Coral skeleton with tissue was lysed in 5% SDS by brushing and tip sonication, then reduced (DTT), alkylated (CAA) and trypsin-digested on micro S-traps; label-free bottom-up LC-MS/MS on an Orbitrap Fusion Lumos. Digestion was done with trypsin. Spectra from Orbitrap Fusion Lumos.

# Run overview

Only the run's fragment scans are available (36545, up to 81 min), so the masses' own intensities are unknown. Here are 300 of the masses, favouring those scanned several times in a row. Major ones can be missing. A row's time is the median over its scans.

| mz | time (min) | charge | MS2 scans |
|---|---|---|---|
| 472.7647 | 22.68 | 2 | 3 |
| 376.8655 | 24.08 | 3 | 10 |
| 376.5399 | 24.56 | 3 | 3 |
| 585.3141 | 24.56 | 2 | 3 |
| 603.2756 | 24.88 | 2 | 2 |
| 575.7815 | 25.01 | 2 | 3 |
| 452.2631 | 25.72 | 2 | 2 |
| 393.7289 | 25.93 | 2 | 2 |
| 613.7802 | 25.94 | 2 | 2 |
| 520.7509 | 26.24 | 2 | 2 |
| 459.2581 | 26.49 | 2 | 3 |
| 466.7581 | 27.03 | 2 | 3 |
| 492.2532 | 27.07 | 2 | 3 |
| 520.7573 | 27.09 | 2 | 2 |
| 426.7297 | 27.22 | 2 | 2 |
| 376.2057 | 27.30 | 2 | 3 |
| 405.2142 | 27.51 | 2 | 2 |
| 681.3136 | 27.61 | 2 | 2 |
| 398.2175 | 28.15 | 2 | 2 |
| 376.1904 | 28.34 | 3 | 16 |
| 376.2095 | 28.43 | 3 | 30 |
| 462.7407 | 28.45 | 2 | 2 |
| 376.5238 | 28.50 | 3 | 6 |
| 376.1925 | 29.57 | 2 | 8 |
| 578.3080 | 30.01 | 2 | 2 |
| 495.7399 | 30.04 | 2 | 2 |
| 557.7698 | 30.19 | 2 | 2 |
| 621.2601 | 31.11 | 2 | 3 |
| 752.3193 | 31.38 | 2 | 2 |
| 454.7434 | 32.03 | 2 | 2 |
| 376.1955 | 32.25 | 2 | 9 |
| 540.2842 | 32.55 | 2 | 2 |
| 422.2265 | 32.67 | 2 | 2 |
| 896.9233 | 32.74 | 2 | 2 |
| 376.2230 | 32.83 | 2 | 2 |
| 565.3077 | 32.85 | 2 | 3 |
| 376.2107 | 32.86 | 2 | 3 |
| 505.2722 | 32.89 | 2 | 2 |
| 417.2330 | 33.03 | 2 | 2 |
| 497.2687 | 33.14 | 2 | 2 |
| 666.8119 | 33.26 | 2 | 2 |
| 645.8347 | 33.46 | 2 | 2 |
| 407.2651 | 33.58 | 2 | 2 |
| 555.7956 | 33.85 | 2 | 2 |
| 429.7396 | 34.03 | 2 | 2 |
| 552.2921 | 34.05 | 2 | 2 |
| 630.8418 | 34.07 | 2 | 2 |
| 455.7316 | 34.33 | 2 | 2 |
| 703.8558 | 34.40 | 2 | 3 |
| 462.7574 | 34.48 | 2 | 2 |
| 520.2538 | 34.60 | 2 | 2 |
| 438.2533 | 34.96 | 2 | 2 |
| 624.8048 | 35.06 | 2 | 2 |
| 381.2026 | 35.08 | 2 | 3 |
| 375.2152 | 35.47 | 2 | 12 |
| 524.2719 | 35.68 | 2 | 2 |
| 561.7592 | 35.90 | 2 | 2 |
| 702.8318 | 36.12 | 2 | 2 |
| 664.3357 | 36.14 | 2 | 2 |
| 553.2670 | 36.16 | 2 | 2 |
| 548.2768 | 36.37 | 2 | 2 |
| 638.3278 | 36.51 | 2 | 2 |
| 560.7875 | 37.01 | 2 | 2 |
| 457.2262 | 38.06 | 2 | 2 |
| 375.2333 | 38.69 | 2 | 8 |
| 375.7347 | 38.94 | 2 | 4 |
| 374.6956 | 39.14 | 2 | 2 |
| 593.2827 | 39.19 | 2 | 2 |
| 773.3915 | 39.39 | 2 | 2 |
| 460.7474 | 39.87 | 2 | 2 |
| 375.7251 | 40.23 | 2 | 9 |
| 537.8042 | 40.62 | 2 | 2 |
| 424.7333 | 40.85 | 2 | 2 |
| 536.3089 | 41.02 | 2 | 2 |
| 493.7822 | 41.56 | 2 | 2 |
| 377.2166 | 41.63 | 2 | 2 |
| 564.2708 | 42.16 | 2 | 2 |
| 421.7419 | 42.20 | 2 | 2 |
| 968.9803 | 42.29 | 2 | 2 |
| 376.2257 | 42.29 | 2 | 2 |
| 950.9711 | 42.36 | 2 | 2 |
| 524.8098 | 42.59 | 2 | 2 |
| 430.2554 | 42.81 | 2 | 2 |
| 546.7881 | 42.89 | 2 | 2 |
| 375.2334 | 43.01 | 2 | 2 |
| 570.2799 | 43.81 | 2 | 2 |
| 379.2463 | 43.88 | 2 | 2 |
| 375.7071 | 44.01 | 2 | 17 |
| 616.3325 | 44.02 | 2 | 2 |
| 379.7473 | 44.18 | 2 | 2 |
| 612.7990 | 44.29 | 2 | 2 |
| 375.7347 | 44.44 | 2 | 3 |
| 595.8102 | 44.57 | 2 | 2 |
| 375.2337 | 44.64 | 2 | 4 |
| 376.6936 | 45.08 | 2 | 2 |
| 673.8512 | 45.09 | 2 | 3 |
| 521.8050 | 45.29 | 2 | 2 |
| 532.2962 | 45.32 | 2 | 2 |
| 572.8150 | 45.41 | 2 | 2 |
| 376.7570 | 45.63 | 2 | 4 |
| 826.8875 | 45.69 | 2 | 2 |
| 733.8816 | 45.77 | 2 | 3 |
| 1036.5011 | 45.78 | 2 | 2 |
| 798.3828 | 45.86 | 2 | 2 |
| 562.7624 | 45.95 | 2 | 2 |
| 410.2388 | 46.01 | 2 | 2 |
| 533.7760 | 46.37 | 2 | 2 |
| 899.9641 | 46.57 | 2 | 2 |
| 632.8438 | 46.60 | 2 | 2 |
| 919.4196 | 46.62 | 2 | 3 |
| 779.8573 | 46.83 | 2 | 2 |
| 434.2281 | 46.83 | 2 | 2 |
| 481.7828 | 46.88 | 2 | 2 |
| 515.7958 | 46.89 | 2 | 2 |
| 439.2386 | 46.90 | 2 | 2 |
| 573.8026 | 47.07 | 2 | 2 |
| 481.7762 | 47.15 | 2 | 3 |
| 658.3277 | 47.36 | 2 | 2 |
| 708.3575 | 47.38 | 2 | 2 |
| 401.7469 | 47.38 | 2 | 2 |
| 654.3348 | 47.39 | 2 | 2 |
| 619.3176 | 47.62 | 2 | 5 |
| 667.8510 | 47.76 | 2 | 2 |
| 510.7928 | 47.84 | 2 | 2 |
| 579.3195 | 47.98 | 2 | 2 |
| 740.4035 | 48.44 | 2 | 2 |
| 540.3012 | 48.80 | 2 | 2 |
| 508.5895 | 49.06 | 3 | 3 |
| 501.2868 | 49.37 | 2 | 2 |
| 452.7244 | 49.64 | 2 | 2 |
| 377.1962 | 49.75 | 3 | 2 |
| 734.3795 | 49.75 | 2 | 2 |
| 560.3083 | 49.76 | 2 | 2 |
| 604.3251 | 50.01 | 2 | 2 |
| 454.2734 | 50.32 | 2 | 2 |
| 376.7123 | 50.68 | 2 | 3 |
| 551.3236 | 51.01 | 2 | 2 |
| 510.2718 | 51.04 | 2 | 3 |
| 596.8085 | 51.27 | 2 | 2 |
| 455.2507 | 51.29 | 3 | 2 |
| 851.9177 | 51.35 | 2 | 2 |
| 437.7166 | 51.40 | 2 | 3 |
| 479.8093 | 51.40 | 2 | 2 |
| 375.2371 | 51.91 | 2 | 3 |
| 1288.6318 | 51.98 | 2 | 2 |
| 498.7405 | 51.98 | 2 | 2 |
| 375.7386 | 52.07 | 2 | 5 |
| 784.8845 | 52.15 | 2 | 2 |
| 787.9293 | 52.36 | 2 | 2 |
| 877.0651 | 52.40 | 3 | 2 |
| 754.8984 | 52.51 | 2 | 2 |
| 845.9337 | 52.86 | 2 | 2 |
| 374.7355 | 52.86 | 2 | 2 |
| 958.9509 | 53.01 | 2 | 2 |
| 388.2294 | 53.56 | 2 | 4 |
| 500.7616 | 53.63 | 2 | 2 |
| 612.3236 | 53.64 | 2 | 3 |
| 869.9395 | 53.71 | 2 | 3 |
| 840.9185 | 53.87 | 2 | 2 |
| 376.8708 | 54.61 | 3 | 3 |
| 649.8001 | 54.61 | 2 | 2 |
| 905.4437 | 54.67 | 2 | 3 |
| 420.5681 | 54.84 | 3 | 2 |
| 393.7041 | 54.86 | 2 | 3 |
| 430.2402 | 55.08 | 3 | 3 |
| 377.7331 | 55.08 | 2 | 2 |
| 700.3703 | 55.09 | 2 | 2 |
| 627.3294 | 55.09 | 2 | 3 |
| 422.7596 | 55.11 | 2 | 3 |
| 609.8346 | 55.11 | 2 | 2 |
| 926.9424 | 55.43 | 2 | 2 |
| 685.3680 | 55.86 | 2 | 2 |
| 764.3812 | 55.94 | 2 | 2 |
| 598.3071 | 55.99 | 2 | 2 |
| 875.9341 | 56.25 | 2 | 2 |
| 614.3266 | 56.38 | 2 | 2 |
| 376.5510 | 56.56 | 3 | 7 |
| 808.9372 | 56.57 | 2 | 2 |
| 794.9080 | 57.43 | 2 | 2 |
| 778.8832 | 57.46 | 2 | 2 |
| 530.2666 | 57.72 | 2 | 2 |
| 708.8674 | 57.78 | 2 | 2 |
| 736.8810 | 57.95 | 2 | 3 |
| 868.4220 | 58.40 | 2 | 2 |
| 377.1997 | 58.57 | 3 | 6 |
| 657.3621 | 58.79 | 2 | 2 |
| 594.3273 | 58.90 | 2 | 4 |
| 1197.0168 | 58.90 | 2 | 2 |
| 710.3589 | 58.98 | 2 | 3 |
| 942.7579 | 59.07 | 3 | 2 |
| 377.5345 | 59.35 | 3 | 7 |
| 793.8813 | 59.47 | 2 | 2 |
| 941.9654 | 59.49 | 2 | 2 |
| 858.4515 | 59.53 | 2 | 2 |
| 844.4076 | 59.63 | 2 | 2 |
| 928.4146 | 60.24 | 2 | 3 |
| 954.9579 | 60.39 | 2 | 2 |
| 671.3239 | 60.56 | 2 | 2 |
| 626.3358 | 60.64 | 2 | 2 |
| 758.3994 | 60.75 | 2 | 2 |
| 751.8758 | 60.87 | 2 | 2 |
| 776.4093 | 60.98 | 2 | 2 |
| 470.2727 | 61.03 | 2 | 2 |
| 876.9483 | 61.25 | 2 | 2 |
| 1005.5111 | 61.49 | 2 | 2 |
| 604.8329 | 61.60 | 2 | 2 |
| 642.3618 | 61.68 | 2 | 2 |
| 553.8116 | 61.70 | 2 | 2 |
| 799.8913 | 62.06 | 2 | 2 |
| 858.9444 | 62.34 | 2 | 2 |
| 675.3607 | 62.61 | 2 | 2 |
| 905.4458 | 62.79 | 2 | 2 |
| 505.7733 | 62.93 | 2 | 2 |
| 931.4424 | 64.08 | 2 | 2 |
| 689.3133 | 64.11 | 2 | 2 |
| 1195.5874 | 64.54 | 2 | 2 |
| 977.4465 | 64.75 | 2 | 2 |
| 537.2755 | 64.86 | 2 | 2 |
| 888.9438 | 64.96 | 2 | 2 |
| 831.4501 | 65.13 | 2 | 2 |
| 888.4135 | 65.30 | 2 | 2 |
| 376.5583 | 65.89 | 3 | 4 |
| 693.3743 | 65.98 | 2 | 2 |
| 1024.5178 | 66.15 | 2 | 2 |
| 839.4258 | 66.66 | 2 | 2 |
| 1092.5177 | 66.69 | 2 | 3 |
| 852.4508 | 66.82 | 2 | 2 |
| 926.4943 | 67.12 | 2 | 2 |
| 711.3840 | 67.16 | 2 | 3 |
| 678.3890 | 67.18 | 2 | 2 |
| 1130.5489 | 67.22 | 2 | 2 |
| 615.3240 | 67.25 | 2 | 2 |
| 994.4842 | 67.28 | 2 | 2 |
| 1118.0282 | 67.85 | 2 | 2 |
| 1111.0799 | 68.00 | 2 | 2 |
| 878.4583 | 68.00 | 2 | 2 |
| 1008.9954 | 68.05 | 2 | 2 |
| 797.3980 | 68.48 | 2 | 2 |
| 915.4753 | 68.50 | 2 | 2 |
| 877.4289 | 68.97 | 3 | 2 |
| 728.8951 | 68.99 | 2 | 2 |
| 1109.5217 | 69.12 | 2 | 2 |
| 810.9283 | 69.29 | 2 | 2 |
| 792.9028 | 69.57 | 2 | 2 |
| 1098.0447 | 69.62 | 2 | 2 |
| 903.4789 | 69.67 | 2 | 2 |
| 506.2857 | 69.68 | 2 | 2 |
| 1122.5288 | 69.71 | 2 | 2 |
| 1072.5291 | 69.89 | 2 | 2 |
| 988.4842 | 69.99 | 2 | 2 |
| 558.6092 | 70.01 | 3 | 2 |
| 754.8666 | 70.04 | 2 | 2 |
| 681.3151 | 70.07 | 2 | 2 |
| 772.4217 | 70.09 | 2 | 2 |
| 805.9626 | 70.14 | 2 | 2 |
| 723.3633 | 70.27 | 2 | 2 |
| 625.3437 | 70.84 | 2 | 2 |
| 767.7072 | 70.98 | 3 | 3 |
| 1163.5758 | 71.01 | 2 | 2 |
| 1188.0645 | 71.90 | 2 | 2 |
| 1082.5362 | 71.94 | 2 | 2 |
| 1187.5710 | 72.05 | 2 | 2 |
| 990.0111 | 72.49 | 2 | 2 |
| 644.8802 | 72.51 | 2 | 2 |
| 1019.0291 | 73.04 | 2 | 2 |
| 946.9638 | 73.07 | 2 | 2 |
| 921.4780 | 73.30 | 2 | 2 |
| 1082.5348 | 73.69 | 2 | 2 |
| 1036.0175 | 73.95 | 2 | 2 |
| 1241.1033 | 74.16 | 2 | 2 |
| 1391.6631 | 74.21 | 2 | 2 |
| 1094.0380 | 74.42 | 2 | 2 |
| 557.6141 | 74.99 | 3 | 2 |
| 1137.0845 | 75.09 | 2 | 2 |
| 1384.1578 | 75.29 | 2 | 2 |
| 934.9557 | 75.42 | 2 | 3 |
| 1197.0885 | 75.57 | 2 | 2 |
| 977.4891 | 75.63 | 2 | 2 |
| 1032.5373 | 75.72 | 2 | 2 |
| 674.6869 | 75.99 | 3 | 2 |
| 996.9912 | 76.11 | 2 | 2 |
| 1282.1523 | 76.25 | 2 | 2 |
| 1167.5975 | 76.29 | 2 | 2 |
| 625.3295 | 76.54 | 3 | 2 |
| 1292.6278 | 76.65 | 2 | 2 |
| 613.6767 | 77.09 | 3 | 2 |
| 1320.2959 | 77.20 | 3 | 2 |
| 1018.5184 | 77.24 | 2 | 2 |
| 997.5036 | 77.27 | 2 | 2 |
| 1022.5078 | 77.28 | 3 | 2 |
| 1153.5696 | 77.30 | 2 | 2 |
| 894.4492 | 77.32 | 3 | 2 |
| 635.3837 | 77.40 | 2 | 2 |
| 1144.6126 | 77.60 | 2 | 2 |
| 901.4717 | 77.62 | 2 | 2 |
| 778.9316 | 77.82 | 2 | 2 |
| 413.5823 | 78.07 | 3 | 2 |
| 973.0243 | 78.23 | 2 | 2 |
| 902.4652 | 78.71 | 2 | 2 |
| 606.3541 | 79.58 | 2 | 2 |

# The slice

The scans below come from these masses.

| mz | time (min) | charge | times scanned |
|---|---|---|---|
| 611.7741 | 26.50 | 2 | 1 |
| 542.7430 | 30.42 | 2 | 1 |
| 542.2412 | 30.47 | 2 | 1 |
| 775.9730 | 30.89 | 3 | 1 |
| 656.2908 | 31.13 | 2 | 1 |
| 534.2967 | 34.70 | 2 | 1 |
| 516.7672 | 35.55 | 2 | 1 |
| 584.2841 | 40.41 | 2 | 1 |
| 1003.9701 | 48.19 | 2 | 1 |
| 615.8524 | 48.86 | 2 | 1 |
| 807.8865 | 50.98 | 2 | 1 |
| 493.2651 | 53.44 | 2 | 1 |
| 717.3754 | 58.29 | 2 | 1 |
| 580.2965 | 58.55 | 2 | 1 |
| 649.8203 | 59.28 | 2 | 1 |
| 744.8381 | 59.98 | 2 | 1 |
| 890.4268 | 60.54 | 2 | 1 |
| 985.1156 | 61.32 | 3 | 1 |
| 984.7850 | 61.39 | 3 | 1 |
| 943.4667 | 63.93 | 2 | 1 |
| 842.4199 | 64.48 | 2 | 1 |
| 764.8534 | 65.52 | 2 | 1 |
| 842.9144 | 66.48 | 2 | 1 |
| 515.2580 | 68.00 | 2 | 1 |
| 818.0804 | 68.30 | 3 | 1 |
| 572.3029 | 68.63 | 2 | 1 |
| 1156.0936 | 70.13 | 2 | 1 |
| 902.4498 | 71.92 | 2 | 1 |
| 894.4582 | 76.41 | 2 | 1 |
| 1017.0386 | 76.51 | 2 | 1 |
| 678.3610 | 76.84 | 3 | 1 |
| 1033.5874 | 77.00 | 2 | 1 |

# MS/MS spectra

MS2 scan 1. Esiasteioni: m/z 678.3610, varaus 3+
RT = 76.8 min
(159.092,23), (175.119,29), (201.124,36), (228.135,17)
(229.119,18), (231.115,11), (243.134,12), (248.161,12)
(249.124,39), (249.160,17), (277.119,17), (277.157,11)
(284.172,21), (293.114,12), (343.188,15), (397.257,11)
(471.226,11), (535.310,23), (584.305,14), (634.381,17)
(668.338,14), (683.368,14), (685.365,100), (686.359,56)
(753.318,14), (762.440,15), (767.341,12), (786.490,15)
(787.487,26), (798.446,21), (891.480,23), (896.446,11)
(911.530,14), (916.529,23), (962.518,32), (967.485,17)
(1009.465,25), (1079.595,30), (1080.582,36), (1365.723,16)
Fragment annotation: 685.365 (y6) | 343.188 (y6++) | 798.446 (y7) | 911.530 (y8) | 228.135 (b2) | 767.341 (b7) | 1009.465 (b9) | 668.338 (y6-NH3)
Ranked matches:
* VQYSSAMLELLLPAIRDN | 0.90

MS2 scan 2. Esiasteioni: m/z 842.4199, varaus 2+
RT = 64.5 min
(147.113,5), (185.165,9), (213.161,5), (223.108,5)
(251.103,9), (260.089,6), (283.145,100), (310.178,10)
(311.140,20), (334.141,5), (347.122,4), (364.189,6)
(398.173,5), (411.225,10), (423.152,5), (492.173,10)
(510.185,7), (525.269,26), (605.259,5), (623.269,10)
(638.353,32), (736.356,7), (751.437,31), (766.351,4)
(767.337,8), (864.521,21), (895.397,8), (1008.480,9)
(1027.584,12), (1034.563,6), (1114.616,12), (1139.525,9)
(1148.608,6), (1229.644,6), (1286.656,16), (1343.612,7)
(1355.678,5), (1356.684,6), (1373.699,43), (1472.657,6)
Fragment annotation: 147.113 (y1) | 310.178 (y2) | 411.225 (y3) | 525.269 (y4) | 638.353 (y5) | 751.437 (y6) | 864.521 (y7) | 1027.584 (y8) | 1114.616 (y9) | 1229.644 (y10) | 1286.656 (y11) | 1373.699 (y12) | 311.140 (b2) | 398.173 (b3) | 1355.678 (y12-H2O) | 1356.684 (y12-NH3) | 283.145 (a2) | 223.108 (internal YS-CO) | 251.103 (internal YS) | 260.089 (internal SGD) | 347.122 (internal SGDS) | 364.189 (internal SYI) | 423.152 (internal YSGD)
Ranked matches:
* FYSGDSYIILNTYK | 0.99

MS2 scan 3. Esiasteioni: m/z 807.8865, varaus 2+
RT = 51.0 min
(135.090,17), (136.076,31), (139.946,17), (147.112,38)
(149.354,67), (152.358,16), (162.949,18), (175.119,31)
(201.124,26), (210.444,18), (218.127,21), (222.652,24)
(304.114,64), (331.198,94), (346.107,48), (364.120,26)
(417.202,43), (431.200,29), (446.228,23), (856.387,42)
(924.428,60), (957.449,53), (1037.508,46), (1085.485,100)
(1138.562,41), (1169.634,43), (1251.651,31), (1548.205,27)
Fragment annotation: 147.112 (y1) | 331.198 (y3) | 446.228 (y4) | 924.428 (y8) | 1037.508 (y9) | 1138.562 (y10) | 1251.651 (y11) | 364.120 (b3) | 346.107 (b3-H2O) | 136.076 (imm. Y)
Ranked matches:
* ESM(ox)ITLDYTVDPSK | 0.99

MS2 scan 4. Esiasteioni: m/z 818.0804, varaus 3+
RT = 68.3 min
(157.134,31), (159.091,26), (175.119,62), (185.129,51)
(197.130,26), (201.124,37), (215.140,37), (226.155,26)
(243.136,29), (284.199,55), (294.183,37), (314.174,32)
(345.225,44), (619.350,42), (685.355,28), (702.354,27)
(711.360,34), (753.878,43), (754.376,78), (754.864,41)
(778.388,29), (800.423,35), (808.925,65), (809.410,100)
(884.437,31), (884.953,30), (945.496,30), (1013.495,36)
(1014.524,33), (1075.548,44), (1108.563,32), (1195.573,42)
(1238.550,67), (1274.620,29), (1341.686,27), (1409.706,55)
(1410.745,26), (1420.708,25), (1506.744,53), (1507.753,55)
Fragment annotation: 175.119 (y1) | 702.354 (y6) | 1014.524 (y9) | 1420.708 (y13) | 1507.753 (y14) | 754.376 (y14++) | 884.437 (y16++) | 1013.495 (y18++) | 185.129 (b2) | 314.174 (b3) | 945.496 (b8) | 157.134 (a2)
Ranked matches:
* LAELEEFISGPN(deam)HAQIQQVGDR | 0.75
* something else | 0.25

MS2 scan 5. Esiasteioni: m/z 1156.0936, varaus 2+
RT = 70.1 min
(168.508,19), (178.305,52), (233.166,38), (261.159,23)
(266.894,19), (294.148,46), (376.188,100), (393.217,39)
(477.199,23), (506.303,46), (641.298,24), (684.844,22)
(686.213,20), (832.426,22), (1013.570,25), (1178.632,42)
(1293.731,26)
Fragment annotation: 294.148 (y2) | 393.217 (y3) | 506.303 (y4) | 1178.632 (y10) | 261.159 (b2) | 376.188 (b3) | 233.166 (a2) | 477.199 (internal FDVD)
Ranked matches:
* IFDVDNSQTITTDELLLVM(ox)K | 0.90

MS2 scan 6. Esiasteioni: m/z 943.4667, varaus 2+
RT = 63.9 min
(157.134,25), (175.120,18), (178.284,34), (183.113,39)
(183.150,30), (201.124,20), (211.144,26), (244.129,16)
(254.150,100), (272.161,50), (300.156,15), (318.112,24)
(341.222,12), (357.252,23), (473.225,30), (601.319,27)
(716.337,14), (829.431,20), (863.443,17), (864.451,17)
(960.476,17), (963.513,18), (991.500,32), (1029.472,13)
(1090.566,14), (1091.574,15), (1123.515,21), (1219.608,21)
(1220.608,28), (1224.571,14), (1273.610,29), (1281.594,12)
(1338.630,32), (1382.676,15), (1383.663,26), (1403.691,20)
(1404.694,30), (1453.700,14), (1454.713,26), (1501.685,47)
Fragment annotation: 473.225 (y4) | 601.319 (y5) | 716.337 (y6) | 829.431 (y7) | 960.476 (y8) | 1123.515 (y9) | 1224.571 (y10) | 1281.594 (y11) | 1338.630 (y12) | 1501.685 (y13) | 201.124 (b2) | 272.161 (b3) | 183.113 (b2-H2O) | 254.150 (b3-H2O) | 244.129 (internal DK)
Ranked matches:
* LSAIYGGTYMLDKPVEE | 0.99

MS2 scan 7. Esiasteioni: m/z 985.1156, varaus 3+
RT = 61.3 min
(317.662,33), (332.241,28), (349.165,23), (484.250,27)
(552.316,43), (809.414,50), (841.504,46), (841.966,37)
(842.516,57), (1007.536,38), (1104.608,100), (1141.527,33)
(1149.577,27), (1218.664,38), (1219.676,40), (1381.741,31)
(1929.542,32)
Fragment annotation: 552.316 (y4) | 809.414 (y7) | 1007.536 (y9) | 1104.608 (y10) | 1218.664 (y11) | 1219.676 (y11 isotope)
Ranked matches:
* MNC(cam)SENADGTYQVTYNPVVAGEYTIR selected as M+1 | 0.50
* something else | 0.50

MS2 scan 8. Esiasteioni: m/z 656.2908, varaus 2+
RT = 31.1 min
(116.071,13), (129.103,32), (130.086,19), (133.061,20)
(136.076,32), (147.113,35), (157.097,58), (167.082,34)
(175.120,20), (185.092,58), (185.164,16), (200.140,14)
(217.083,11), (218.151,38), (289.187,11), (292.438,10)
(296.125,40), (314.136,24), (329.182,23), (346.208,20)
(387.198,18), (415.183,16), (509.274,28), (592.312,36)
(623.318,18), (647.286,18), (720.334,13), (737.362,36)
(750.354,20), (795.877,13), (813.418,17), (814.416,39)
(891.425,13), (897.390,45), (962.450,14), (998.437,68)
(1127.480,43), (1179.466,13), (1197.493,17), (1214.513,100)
Fragment annotation: 147.113 (y1) | 218.151 (y2) | 346.208 (y3) | 509.274 (y4) | 623.318 (y5) | 737.362 (y6) | 897.390 (y7) | 998.437 (y8) | 1127.480 (y9) | 1214.513 (y10) | 185.092 (b2) | 314.136 (b3) | 415.183 (b4) | 129.103 (y1-H2O) | 130.086 (y1-NH3) | 200.140 (y2-H2O) | 329.182 (y3-NH3) | 720.334 (y6-NH3) | 1197.493 (y10-NH3) | 167.082 (b2-H2O) | 296.125 (b3-H2O) | 157.097 (a2) | 647.286 (parent-H2O++) | 217.083 (internal SE) | 136.076 (imm. Y)
Ranked matches:
* PSETC(cam)NNYQAK | 0.99

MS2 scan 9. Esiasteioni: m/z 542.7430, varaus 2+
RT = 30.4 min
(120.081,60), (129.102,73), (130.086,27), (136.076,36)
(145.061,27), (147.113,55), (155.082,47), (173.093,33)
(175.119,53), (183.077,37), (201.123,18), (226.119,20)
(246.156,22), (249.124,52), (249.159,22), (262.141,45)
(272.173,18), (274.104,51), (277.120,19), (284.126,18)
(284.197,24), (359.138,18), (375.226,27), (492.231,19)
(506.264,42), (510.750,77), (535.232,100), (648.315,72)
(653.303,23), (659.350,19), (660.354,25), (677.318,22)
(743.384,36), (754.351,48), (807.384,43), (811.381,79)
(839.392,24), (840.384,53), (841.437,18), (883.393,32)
Fragment annotation: 147.113 (y1) | 262.141 (y2) | 375.226 (y3) | 506.264 (y4) | 653.303 (y5) | 754.351 (y6) | 883.393 (y7) | 129.102 (y1-H2O) | 130.086 (y1-NH3) | 183.077 (b2-H2O) | 173.093 (a2)
Ranked matches:
* EAETM(ox)MLDK selected as M+1 | 0.95

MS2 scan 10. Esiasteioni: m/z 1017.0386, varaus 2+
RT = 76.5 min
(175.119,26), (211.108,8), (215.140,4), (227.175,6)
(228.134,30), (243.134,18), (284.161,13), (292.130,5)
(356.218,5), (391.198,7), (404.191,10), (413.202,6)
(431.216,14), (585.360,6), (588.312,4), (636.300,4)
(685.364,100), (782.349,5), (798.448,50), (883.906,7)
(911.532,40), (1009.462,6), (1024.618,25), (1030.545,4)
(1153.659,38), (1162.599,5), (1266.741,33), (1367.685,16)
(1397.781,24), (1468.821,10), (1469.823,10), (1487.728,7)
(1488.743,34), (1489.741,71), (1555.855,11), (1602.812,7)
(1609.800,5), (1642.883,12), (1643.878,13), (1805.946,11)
Same neutral mass as scan 1, at another charge and at about the same time. Recurring here: that scan's b2, b9, y6, y7 and y8.
Fragment annotation: 404.191 (y3) | 588.312 (y5) | 685.364 (y6) | 798.448 (y7) | 911.532 (y8) | 1024.618 (y9) | 1153.659 (y10) | 1266.741 (y11) | 1397.781 (y12) | 1468.821 (y13) | 1555.855 (y14) | 1642.883 (y15) | 1805.946 (y16) | 228.134 (b2) | 391.198 (b3) | 636.300 (b6) | 1009.462 (b9) | 211.108 (b2-NH3) | 215.140 (internal LE-CO) | 227.175 (internal LL) | 243.134 (internal LE) | 292.130 (internal QY) | 356.218 (internal LEL) | 1469.823 (y13 isotope) | 1643.878 (y15 isotope)
Ranked matches:
* VQYSSAMLELLLPAIRDN | 0.99

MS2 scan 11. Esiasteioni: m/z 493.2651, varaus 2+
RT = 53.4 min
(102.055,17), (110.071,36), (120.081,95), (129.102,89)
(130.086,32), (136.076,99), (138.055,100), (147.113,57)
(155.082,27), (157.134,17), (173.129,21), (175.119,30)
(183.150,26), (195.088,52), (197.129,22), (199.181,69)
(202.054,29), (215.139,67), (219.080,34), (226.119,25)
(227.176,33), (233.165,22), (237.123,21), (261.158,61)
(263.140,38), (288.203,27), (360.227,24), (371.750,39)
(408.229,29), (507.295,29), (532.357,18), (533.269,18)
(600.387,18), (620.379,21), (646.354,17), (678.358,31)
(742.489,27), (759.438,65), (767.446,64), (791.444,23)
Fragment annotation: 147.113 (y1) | 261.158 (y2) | 360.227 (y3) | 507.295 (y4) | 620.379 (y5) | 767.446 (y6) | 219.080 (b2) | 129.102 (y1-H2O) | 130.086 (y1-NH3) | 155.082 (b2-CH4SO) | 408.229 (internal FLF) | 120.081 (imm. F)
Ranked matches:
* AM(ox)FLFVNK | 0.99

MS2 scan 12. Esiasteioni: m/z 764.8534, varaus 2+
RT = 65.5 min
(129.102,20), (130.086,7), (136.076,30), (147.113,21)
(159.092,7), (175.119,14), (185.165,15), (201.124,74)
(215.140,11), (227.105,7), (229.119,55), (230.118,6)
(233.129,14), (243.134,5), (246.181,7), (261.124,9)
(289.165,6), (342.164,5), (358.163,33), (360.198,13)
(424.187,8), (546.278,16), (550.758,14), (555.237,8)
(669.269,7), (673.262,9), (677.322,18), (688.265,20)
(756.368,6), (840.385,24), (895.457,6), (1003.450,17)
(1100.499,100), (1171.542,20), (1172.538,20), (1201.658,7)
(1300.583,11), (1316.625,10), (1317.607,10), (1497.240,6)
Fragment annotation: 175.119 (y1) | 289.165 (y2) | 360.198 (y3) | 546.278 (y4) | 677.322 (y5) | 840.385 (y6) | 1100.499 (y8) | 550.758 (y8++) | 1171.542 (y9) | 1300.583 (y10) | 229.119 (b2) | 358.163 (b3) | 201.124 (a2) | 215.140 (internal LE-CO) | 233.129 (internal P(ox)F-CO) | 243.134 (internal LE) | 261.124 (internal P(ox)F) | 424.187 (internal P(ox)FY) | 136.076 (imm. Y) | 159.092 (imm. W) | 1172.538 (y9 isotope)
Ranked matches:
* DLEAP(ox)FYMWANR | 0.60
* DLEAPFYM(ox)WANR | 0.40
Positional isomers that this scan does not fully resolve.

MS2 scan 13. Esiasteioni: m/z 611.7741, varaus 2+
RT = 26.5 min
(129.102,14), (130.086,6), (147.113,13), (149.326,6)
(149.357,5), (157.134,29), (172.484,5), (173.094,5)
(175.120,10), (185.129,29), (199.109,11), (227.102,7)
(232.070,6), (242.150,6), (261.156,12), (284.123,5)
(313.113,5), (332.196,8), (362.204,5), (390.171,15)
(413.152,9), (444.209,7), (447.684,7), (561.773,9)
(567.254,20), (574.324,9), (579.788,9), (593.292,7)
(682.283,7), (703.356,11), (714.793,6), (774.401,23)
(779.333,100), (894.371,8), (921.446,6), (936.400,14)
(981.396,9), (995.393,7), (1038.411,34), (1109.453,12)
Fragment annotation: 175.120 (y1) | 567.254 (y4) | 682.283 (y5) | 779.333 (y6) | 390.171 (y6++) | 447.684 (y7++) | 981.396 (y8) | 1038.411 (y9) | 1109.453 (y10) | 185.129 (b2) | 242.150 (b3) | 444.209 (b5) | 157.134 (a2)
Ranked matches:
* LAGSDPDYNN(deam)R | 0.75
* LAGSDPDYN(deam)NR | 0.20
Positional isomers that this scan does not fully resolve.

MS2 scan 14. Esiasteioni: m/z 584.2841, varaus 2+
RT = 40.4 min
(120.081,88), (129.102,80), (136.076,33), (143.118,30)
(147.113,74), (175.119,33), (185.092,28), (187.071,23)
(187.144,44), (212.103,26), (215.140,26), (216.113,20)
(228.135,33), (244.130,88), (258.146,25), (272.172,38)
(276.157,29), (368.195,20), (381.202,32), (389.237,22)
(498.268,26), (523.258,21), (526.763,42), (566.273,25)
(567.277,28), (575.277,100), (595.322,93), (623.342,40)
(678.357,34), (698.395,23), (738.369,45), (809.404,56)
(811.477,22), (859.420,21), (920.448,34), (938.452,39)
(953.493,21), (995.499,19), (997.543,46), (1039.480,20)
Fragment annotation: 147.113 (y1) | 276.157 (y2) | 389.237 (y3) | 623.342 (y5) | 738.369 (y6) | 809.404 (y7) | 938.452 (y8) | 1039.480 (y9) | 129.102 (y1-H2O) | 258.146 (y2-H2O) | 920.448 (y8-H2O) | 212.103 (b2-H2O) | 575.277 (parent-H2O++) | 120.081 (imm. F)
Ranked matches:
* QTEAN(deam)SFLEK | 0.99

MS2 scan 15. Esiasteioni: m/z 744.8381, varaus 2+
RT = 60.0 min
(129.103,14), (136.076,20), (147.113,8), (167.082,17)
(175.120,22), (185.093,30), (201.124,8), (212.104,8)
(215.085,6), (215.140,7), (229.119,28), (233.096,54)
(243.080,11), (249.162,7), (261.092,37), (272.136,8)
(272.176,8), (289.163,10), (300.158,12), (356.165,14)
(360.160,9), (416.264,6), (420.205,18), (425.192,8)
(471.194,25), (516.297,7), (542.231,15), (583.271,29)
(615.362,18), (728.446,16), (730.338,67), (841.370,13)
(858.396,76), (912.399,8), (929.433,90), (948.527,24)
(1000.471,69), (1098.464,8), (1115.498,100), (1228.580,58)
Fragment annotation: 175.120 (y1) | 289.163 (y2) | 420.205 (y3) | 583.271 (y4) | 730.338 (y5) | 858.396 (y6) | 929.433 (y7) | 1000.471 (y8) | 1115.498 (y9) | 1228.580 (y10) | 261.092 (b2) | 272.136 (y2-NH3) | 841.370 (y6-NH3) | 912.399 (y7-NH3) | 1098.464 (y9-NH3) | 243.080 (b2-H2O) | 356.165 (b3-H2O) | 471.194 (b4-H2O) | 542.231 (b5-H2O) | 233.096 (a2) | 201.124 (internal LD-CO) | 229.119 (internal LD) | 300.158 (internal LDA) | 360.160 (internal MLD) | 136.076 (imm. Y)
Ranked matches:
* EMLDAAQFYMNR | 0.99

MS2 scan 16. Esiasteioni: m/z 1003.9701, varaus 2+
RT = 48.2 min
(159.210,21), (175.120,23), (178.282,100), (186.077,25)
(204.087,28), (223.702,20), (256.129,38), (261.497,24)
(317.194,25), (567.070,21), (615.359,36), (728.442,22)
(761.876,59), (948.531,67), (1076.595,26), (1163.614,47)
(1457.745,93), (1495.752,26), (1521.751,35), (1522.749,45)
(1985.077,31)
Fragment annotation: 175.120 (y1) | 317.194 (y3) | 615.359 (y6) | 728.442 (y7) | 948.531 (y9) | 1076.595 (y10) | 1163.614 (y11) | 1521.751 (y14) | 1457.745 (y14-CH4SO) | 256.129 (internal PAS) | 1522.749 (y14 isotope)
Ranked matches:
* DDPASPNM(ox)SQGYLAQVAAR | 0.55
* DDPASPNM(ox)SQGYIAQVAAR | 0.30
Mass alone cannot separate the I and L versions.

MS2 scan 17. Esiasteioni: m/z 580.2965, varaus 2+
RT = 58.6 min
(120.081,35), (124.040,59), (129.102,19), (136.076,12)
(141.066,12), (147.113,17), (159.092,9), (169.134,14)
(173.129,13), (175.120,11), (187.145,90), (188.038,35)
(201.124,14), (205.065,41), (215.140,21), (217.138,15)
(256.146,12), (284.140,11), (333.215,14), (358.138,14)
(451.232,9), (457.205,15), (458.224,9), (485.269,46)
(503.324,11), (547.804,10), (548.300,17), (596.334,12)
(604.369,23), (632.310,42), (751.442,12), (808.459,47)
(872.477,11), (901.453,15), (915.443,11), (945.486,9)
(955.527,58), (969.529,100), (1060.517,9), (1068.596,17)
Fragment annotation: 147.113 (y1) | 333.215 (y3) | 503.324 (y5) | 604.369 (y6) | 751.442 (y7) | 808.459 (y8) | 955.527 (y9) | 205.065 (b2) | 129.102 (y1-H2O) | 141.066 (b2-CH4SO) | 548.300 (parent-CH4SO++) | 120.081 (imm. F)
Ranked matches:
* GM(ox)FGFTGLSVK | 0.99

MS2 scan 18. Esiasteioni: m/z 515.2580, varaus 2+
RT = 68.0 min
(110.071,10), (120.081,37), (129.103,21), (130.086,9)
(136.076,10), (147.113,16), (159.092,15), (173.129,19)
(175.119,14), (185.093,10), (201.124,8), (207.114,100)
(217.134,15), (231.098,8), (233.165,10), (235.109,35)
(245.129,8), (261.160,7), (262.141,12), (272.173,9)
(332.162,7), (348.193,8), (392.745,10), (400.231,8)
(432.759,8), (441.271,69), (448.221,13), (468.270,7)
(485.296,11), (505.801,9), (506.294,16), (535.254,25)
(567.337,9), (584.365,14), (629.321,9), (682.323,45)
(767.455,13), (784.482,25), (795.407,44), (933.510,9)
Fragment annotation: 147.113 (y1) | 262.141 (y2) | 448.221 (y3) | 535.254 (y4) | 682.323 (y5) | 795.407 (y6) | 235.109 (b2) | 348.193 (b3) | 129.103 (y1-H2O) | 130.086 (y1-NH3) | 207.114 (a2) | 233.165 (internal FI-CO) | 261.160 (internal FI) | 120.081 (imm. F) | 159.092 (imm. W)
Ranked matches:
* SFIFSWDK | 0.99

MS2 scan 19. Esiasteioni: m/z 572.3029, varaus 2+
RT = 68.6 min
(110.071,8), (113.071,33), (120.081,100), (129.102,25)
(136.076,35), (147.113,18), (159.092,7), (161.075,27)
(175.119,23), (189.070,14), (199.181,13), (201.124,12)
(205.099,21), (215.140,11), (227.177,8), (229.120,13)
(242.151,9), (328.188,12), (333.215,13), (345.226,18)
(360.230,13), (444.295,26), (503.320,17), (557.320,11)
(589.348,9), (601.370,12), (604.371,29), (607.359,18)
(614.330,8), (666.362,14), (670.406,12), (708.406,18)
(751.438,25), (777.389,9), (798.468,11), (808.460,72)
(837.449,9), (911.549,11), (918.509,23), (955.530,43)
Compared with scan 17, the neutral mass is about 15.99 Da lighter. Shared peaks include scan 17's y1, y3, y5, y6, y7, y8 and y9.
Fragment annotation: 147.113 (y1) | 333.215 (y3) | 503.320 (y5) | 604.371 (y6) | 751.438 (y7) | 808.460 (y8) | 955.530 (y9) | 189.070 (b2) | 129.102 (y1-H2O) | 161.075 (a2) | 201.124 (internal LS) | 205.099 (internal FG) | 120.081 (imm. F)
Ranked matches:
* GMFGFTGLSVK | 0.90

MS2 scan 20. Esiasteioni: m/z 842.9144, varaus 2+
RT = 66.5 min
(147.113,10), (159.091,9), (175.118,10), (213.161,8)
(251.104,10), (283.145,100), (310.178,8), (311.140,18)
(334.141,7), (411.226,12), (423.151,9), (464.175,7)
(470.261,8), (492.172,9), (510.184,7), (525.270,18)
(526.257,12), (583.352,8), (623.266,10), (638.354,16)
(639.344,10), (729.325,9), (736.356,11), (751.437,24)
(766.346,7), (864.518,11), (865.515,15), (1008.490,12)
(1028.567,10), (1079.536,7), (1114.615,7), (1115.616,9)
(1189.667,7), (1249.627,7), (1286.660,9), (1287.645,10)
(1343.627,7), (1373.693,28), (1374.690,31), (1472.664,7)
Fragment annotation: no ion series assigned
Ranked matches: unidentified

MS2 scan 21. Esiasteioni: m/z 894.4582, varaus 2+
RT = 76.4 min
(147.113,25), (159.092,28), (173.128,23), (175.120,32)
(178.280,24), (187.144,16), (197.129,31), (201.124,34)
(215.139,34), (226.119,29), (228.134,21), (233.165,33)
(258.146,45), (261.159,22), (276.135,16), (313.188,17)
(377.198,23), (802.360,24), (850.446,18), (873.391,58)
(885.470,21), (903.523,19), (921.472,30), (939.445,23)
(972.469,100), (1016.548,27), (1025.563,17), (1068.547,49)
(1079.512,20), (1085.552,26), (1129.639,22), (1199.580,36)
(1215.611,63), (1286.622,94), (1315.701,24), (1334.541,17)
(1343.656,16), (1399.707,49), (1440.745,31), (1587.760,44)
Fragment annotation: 175.120 (y1) | 377.198 (y3) | 802.360 (y6) | 873.391 (y7) | 972.469 (y8) | 1085.552 (y9) | 1199.580 (y10) | 1286.622 (y11) | 1399.707 (y12) | 1587.760 (y14) | 201.124 (b2) | 258.146 (b3) | 173.128 (a2) | 228.134 (internal NI)
Ranked matches:
* TVGMLSNIVAFYDMAR | 0.90

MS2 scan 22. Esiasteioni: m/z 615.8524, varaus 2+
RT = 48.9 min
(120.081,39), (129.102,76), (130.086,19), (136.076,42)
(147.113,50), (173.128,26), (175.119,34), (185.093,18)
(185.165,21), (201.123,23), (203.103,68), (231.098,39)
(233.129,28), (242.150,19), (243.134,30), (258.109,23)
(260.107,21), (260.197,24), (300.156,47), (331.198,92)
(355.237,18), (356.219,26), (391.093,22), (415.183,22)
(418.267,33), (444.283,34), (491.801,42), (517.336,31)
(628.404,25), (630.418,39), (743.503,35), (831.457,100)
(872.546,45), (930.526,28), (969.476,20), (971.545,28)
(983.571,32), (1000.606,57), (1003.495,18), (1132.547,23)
Fragment annotation: 147.113 (y1) | 260.197 (y2) | 418.267 (y4) | 517.336 (y5) | 630.418 (y6) | 743.503 (y7) | 872.546 (y8) | 1000.606 (y9) | 231.098 (b2) | 129.102 (y1-H2O) | 130.086 (y1-NH3) | 983.571 (y9-NH3) | 491.801 (y9-H2O++) | 203.103 (a2) | 356.219 (internal EIL)
Ranked matches:
* TEQEILVTGIK | 0.99

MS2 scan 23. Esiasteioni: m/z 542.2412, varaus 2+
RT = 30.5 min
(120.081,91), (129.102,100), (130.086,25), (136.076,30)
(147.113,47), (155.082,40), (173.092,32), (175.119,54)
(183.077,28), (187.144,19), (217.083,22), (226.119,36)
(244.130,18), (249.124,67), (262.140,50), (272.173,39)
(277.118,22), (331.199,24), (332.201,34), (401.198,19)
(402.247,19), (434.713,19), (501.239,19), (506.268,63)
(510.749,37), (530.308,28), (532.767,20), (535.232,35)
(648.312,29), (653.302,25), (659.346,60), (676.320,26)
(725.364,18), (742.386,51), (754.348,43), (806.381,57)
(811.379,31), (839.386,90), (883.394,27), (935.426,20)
Fragment annotation: 147.113 (y1) | 262.140 (y2) | 506.268 (y4) | 653.302 (y5) | 754.348 (y6) | 883.394 (y7) | 129.102 (y1-H2O) | 130.086 (y1-NH3) | 244.130 (y2-H2O) | 183.077 (b2-H2O) | 173.092 (a2)
Ranked matches:
* EAETM(ox)MLDK | 0.95

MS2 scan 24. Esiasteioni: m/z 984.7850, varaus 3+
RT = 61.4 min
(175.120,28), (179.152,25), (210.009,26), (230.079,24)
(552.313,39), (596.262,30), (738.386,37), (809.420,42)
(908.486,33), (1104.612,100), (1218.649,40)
Fragment annotation: 175.120 (y1) | 552.313 (y4) | 738.386 (y6) | 809.420 (y7) | 908.486 (y8) | 1104.612 (y10) | 1218.649 (y11)
Ranked matches:
* MNC(cam)SENADGTYQVTYNPVVAGEYTIR | 0.90

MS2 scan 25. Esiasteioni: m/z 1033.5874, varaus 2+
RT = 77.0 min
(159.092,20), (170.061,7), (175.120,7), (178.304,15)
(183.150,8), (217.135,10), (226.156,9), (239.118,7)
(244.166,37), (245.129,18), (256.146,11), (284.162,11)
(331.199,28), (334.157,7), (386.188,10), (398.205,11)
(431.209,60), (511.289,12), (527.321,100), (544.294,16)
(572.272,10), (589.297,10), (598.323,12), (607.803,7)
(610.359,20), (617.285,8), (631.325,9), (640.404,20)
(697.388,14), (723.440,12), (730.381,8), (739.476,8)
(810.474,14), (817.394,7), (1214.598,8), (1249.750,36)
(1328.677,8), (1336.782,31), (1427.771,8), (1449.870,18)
Fragment annotation: 244.166 (y2) | 331.199 (y3) | 527.321 (y5) | 640.404 (y6) | 739.476 (y7) | 1249.750 (y12) | 1336.782 (y13) | 1449.870 (y14) | 431.209 (b3) | 617.285 (b4) | 730.381 (b5) | 817.394 (b6) | 1214.598 (b10) | 226.156 (y2-H2O) | 256.146 (a2) | 589.297 (a4) | 217.135 (internal PF-CO) | 245.129 (internal PF) | 284.162 (internal PVS) | 334.157 (internal FW) | 398.205 (internal PTQA) | 511.289 (internal PTQAI) | 544.294 (internal PFWL) | 610.359 (internal PTQAIV) | 631.325 (internal PFWLS) | 159.092 (imm. W)
Ranked matches:
* WPFWLSPTQAIVIPVSPK | 0.99

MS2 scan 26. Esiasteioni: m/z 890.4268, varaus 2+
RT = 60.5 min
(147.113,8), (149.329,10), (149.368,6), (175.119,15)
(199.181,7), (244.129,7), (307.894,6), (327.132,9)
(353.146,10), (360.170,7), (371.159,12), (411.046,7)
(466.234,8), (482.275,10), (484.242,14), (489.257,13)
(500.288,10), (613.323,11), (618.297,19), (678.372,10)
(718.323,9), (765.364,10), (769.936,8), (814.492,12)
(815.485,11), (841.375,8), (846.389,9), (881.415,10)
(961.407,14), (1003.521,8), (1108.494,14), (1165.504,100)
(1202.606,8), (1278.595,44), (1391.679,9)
Fragment annotation: 175.119 (y1) | 489.257 (y3) | 718.323 (y5) | 846.389 (y6) | 961.407 (y7) | 1108.494 (y8) | 1165.504 (y9) | 1278.595 (y10) | 1391.679 (y11) | 371.159 (b4-H2O) | 484.242 (b5-H2O) | 881.415 (parent-H2O++)
Ranked matches:
* ADTTLIGFDQNDWQR | 0.99

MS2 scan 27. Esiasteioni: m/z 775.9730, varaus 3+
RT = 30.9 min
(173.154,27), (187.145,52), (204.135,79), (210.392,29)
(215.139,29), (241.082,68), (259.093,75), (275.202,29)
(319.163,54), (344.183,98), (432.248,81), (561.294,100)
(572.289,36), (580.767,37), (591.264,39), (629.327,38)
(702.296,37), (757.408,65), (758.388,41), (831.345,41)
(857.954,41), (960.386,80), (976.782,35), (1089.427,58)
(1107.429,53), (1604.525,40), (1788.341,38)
Fragment annotation: 204.135 (y2) | 591.264 (y5) | 1107.429 (y9) | 702.296 (b6) | 831.345 (b7) | 960.386 (b8) | 1089.427 (b9)
Ranked matches:
* KAEEEDEEEEEEEEEEEGK selected as M+1 | 0.90

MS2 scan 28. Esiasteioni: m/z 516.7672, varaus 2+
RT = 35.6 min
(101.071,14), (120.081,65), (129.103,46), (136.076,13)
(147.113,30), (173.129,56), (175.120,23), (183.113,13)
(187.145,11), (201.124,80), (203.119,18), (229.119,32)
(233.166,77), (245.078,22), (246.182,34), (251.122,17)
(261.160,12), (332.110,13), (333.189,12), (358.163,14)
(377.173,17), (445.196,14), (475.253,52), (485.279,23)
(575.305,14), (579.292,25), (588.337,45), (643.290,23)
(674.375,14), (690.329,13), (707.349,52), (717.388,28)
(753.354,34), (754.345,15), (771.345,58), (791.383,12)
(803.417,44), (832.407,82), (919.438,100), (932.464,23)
Fragment annotation: 147.113 (y1) | 246.182 (y2) | 475.253 (y5) | 588.337 (y6) | 832.407 (y8) | 919.438 (y9) | 201.124 (b2) | 445.196 (b4) | 129.103 (y1-H2O) | 183.113 (b2-H2O) | 173.129 (a2) | 245.078 (internal DE) | 332.110 (internal SDE) | 358.163 (internal DEL)
Ranked matches:
* LSDELGGDVK | 0.99

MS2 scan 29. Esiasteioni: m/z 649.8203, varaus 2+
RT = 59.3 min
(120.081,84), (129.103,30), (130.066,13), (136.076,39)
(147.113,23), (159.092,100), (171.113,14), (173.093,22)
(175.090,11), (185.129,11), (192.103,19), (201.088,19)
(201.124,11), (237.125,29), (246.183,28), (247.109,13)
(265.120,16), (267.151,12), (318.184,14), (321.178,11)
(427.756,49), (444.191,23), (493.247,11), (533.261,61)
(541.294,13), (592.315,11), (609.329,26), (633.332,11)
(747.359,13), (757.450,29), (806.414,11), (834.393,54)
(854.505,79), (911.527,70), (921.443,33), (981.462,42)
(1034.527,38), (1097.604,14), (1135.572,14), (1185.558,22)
Fragment annotation: 147.113 (y1) | 493.247 (y4) | 592.315 (y5) | 806.414 (y7) | 921.443 (y8) | 1034.527 (y9) | 1135.572 (y10) | 265.120 (b2) | 129.103 (y1-H2O) | 247.109 (b2-H2O) | 237.125 (a2) | 136.076 (imm. Y)
Ranked matches:
* YTLDDVVQSMK | 0.99

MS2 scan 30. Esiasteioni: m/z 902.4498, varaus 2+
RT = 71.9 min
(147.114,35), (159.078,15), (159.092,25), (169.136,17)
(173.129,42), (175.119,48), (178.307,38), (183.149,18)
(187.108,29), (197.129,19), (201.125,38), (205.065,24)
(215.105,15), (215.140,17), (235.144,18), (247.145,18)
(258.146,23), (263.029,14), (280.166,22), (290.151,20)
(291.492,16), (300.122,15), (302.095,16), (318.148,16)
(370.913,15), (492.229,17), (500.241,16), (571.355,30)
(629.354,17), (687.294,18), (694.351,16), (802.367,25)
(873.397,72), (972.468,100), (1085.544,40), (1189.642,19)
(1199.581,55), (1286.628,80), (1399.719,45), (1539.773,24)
Compared with scan 21, this peptide measures about 15.98 Da heavier. Recurring here: that scan's y1, y6, y7, y8, y9, y10, y11 and y12.
Fragment annotation: 175.119 (y1) | 492.229 (y4) | 802.367 (y6) | 873.397 (y7) | 972.468 (y8) | 1085.544 (y9) | 1199.581 (y10) | 1286.628 (y11) | 1399.719 (y12) | 201.125 (b2) | 258.146 (b3) | 1539.773 (y14-CH4SO) | 173.129 (a2) | 205.065 (internal GM(ox)) | 318.148 (internal GM(ox)L)
Ranked matches:
* TVGM(ox)LSNIVAFYDMAR | 0.99

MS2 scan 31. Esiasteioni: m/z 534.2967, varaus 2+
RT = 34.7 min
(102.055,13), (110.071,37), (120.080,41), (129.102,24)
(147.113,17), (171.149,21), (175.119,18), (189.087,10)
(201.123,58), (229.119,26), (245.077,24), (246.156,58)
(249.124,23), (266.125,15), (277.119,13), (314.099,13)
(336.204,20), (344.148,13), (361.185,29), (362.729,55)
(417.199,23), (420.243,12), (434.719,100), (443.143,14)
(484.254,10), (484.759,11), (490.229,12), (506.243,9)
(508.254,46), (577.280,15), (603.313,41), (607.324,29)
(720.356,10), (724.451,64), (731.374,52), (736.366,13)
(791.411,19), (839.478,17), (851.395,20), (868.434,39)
Fragment annotation: 175.119 (y1) | 361.185 (y3) | 490.229 (y4) | 603.313 (y5) | 731.374 (y6) | 868.434 (y7) | 434.719 (y7++) | 484.254 (y8++) | 336.204 (b3) | 851.395 (y7-NH3) | 171.149 (a2) | 508.254 (internal HQLE) | 102.055 (imm. E) | 110.071 (imm. H) | 484.759 (y8++ isotope)
Ranked matches:
* VVHQLEGER selected as M+1 | 0.90

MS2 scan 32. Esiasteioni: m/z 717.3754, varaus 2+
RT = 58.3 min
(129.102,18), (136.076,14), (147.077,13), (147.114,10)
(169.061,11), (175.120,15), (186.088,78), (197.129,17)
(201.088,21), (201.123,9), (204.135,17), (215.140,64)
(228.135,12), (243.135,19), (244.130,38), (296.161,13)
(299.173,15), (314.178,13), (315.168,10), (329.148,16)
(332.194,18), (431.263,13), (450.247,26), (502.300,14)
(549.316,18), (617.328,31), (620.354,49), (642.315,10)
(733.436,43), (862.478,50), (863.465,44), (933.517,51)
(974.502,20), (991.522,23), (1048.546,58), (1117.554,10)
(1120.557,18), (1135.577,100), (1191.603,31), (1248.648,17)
Fragment annotation: 175.120 (y1) | 450.247 (y3) | 733.436 (y6) | 862.478 (y7) | 933.517 (y8) | 1048.546 (y9) | 1135.577 (y10) | 1248.648 (y11) | 186.088 (b2) | 299.173 (b3) | 1117.554 (y10-H2O) | 169.061 (b2-NH3) | 201.088 (internal AE) | 201.123 (internal LS) | 228.135 (internal NL) | 315.168 (internal NLS)
Ranked matches:
* ANLSDAEVALFQR | 0.99

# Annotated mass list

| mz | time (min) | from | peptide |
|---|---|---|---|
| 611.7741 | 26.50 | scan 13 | LAGSDPDYNN(deam)R (site uncertain) |
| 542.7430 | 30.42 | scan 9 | EAETM(ox)MLDK selected as M+1 |
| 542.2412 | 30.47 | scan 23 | EAETM(ox)MLDK |
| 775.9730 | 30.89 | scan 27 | KAEEEDEEEEEEEEEEEGK selected as M+1 |
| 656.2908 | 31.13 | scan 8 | PSETC(cam)NNYQAK |
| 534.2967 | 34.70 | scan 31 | VVHQLEGER selected as M+1 |
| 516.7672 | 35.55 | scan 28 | LSDELGGDVK |
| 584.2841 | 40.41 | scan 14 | QTEAN(deam)SFLEK |
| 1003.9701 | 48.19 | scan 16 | DDPASPNM(ox)SQGYLAQVAAR (I or L uncertain) |
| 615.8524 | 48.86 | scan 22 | TEQEILVTGIK |
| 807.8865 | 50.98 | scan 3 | ESM(ox)ITLDYTVDPSK |
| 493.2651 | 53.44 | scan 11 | AM(ox)FLFVNK |
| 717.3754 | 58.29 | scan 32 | ANLSDAEVALFQR |
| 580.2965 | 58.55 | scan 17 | GM(ox)FGFTGLSVK |
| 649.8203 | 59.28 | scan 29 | YTLDDVVQSMK |
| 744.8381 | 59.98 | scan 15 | EMLDAAQFYMNR |
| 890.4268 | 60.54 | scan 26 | ADTTLIGFDQNDWQR |
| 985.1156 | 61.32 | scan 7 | MNC(cam)SENADGTYQVTYNPVVAGEYTIR selected as M+1 (only a guess) |
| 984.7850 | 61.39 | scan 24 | MNC(cam)SENADGTYQVTYNPVVAGEYTIR |
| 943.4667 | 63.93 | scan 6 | LSAIYGGTYMLDKPVEE |
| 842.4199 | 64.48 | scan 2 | FYSGDSYIILNTYK |
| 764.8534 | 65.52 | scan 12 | DLEAP(ox)FYMWANR (site uncertain) |
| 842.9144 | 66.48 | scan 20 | no label |
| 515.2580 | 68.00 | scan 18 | SFIFSWDK |
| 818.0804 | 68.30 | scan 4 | LAELEEFISGPN(deam)HAQIQQVGDR (uncertain) |
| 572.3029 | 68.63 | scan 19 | GMFGFTGLSVK |
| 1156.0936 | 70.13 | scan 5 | IFDVDNSQTITTDELLLVM(ox)K |
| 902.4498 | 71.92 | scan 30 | TVGM(ox)LSNIVAFYDMAR |
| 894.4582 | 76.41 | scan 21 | TVGMLSNIVAFYDMAR |
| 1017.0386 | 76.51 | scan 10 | VQYSSAMLELLLPAIRDN |
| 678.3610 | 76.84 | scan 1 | VQYSSAMLELLLPAIRDN |
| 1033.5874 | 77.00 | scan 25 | WPFWLSPTQAIVIPVSPK |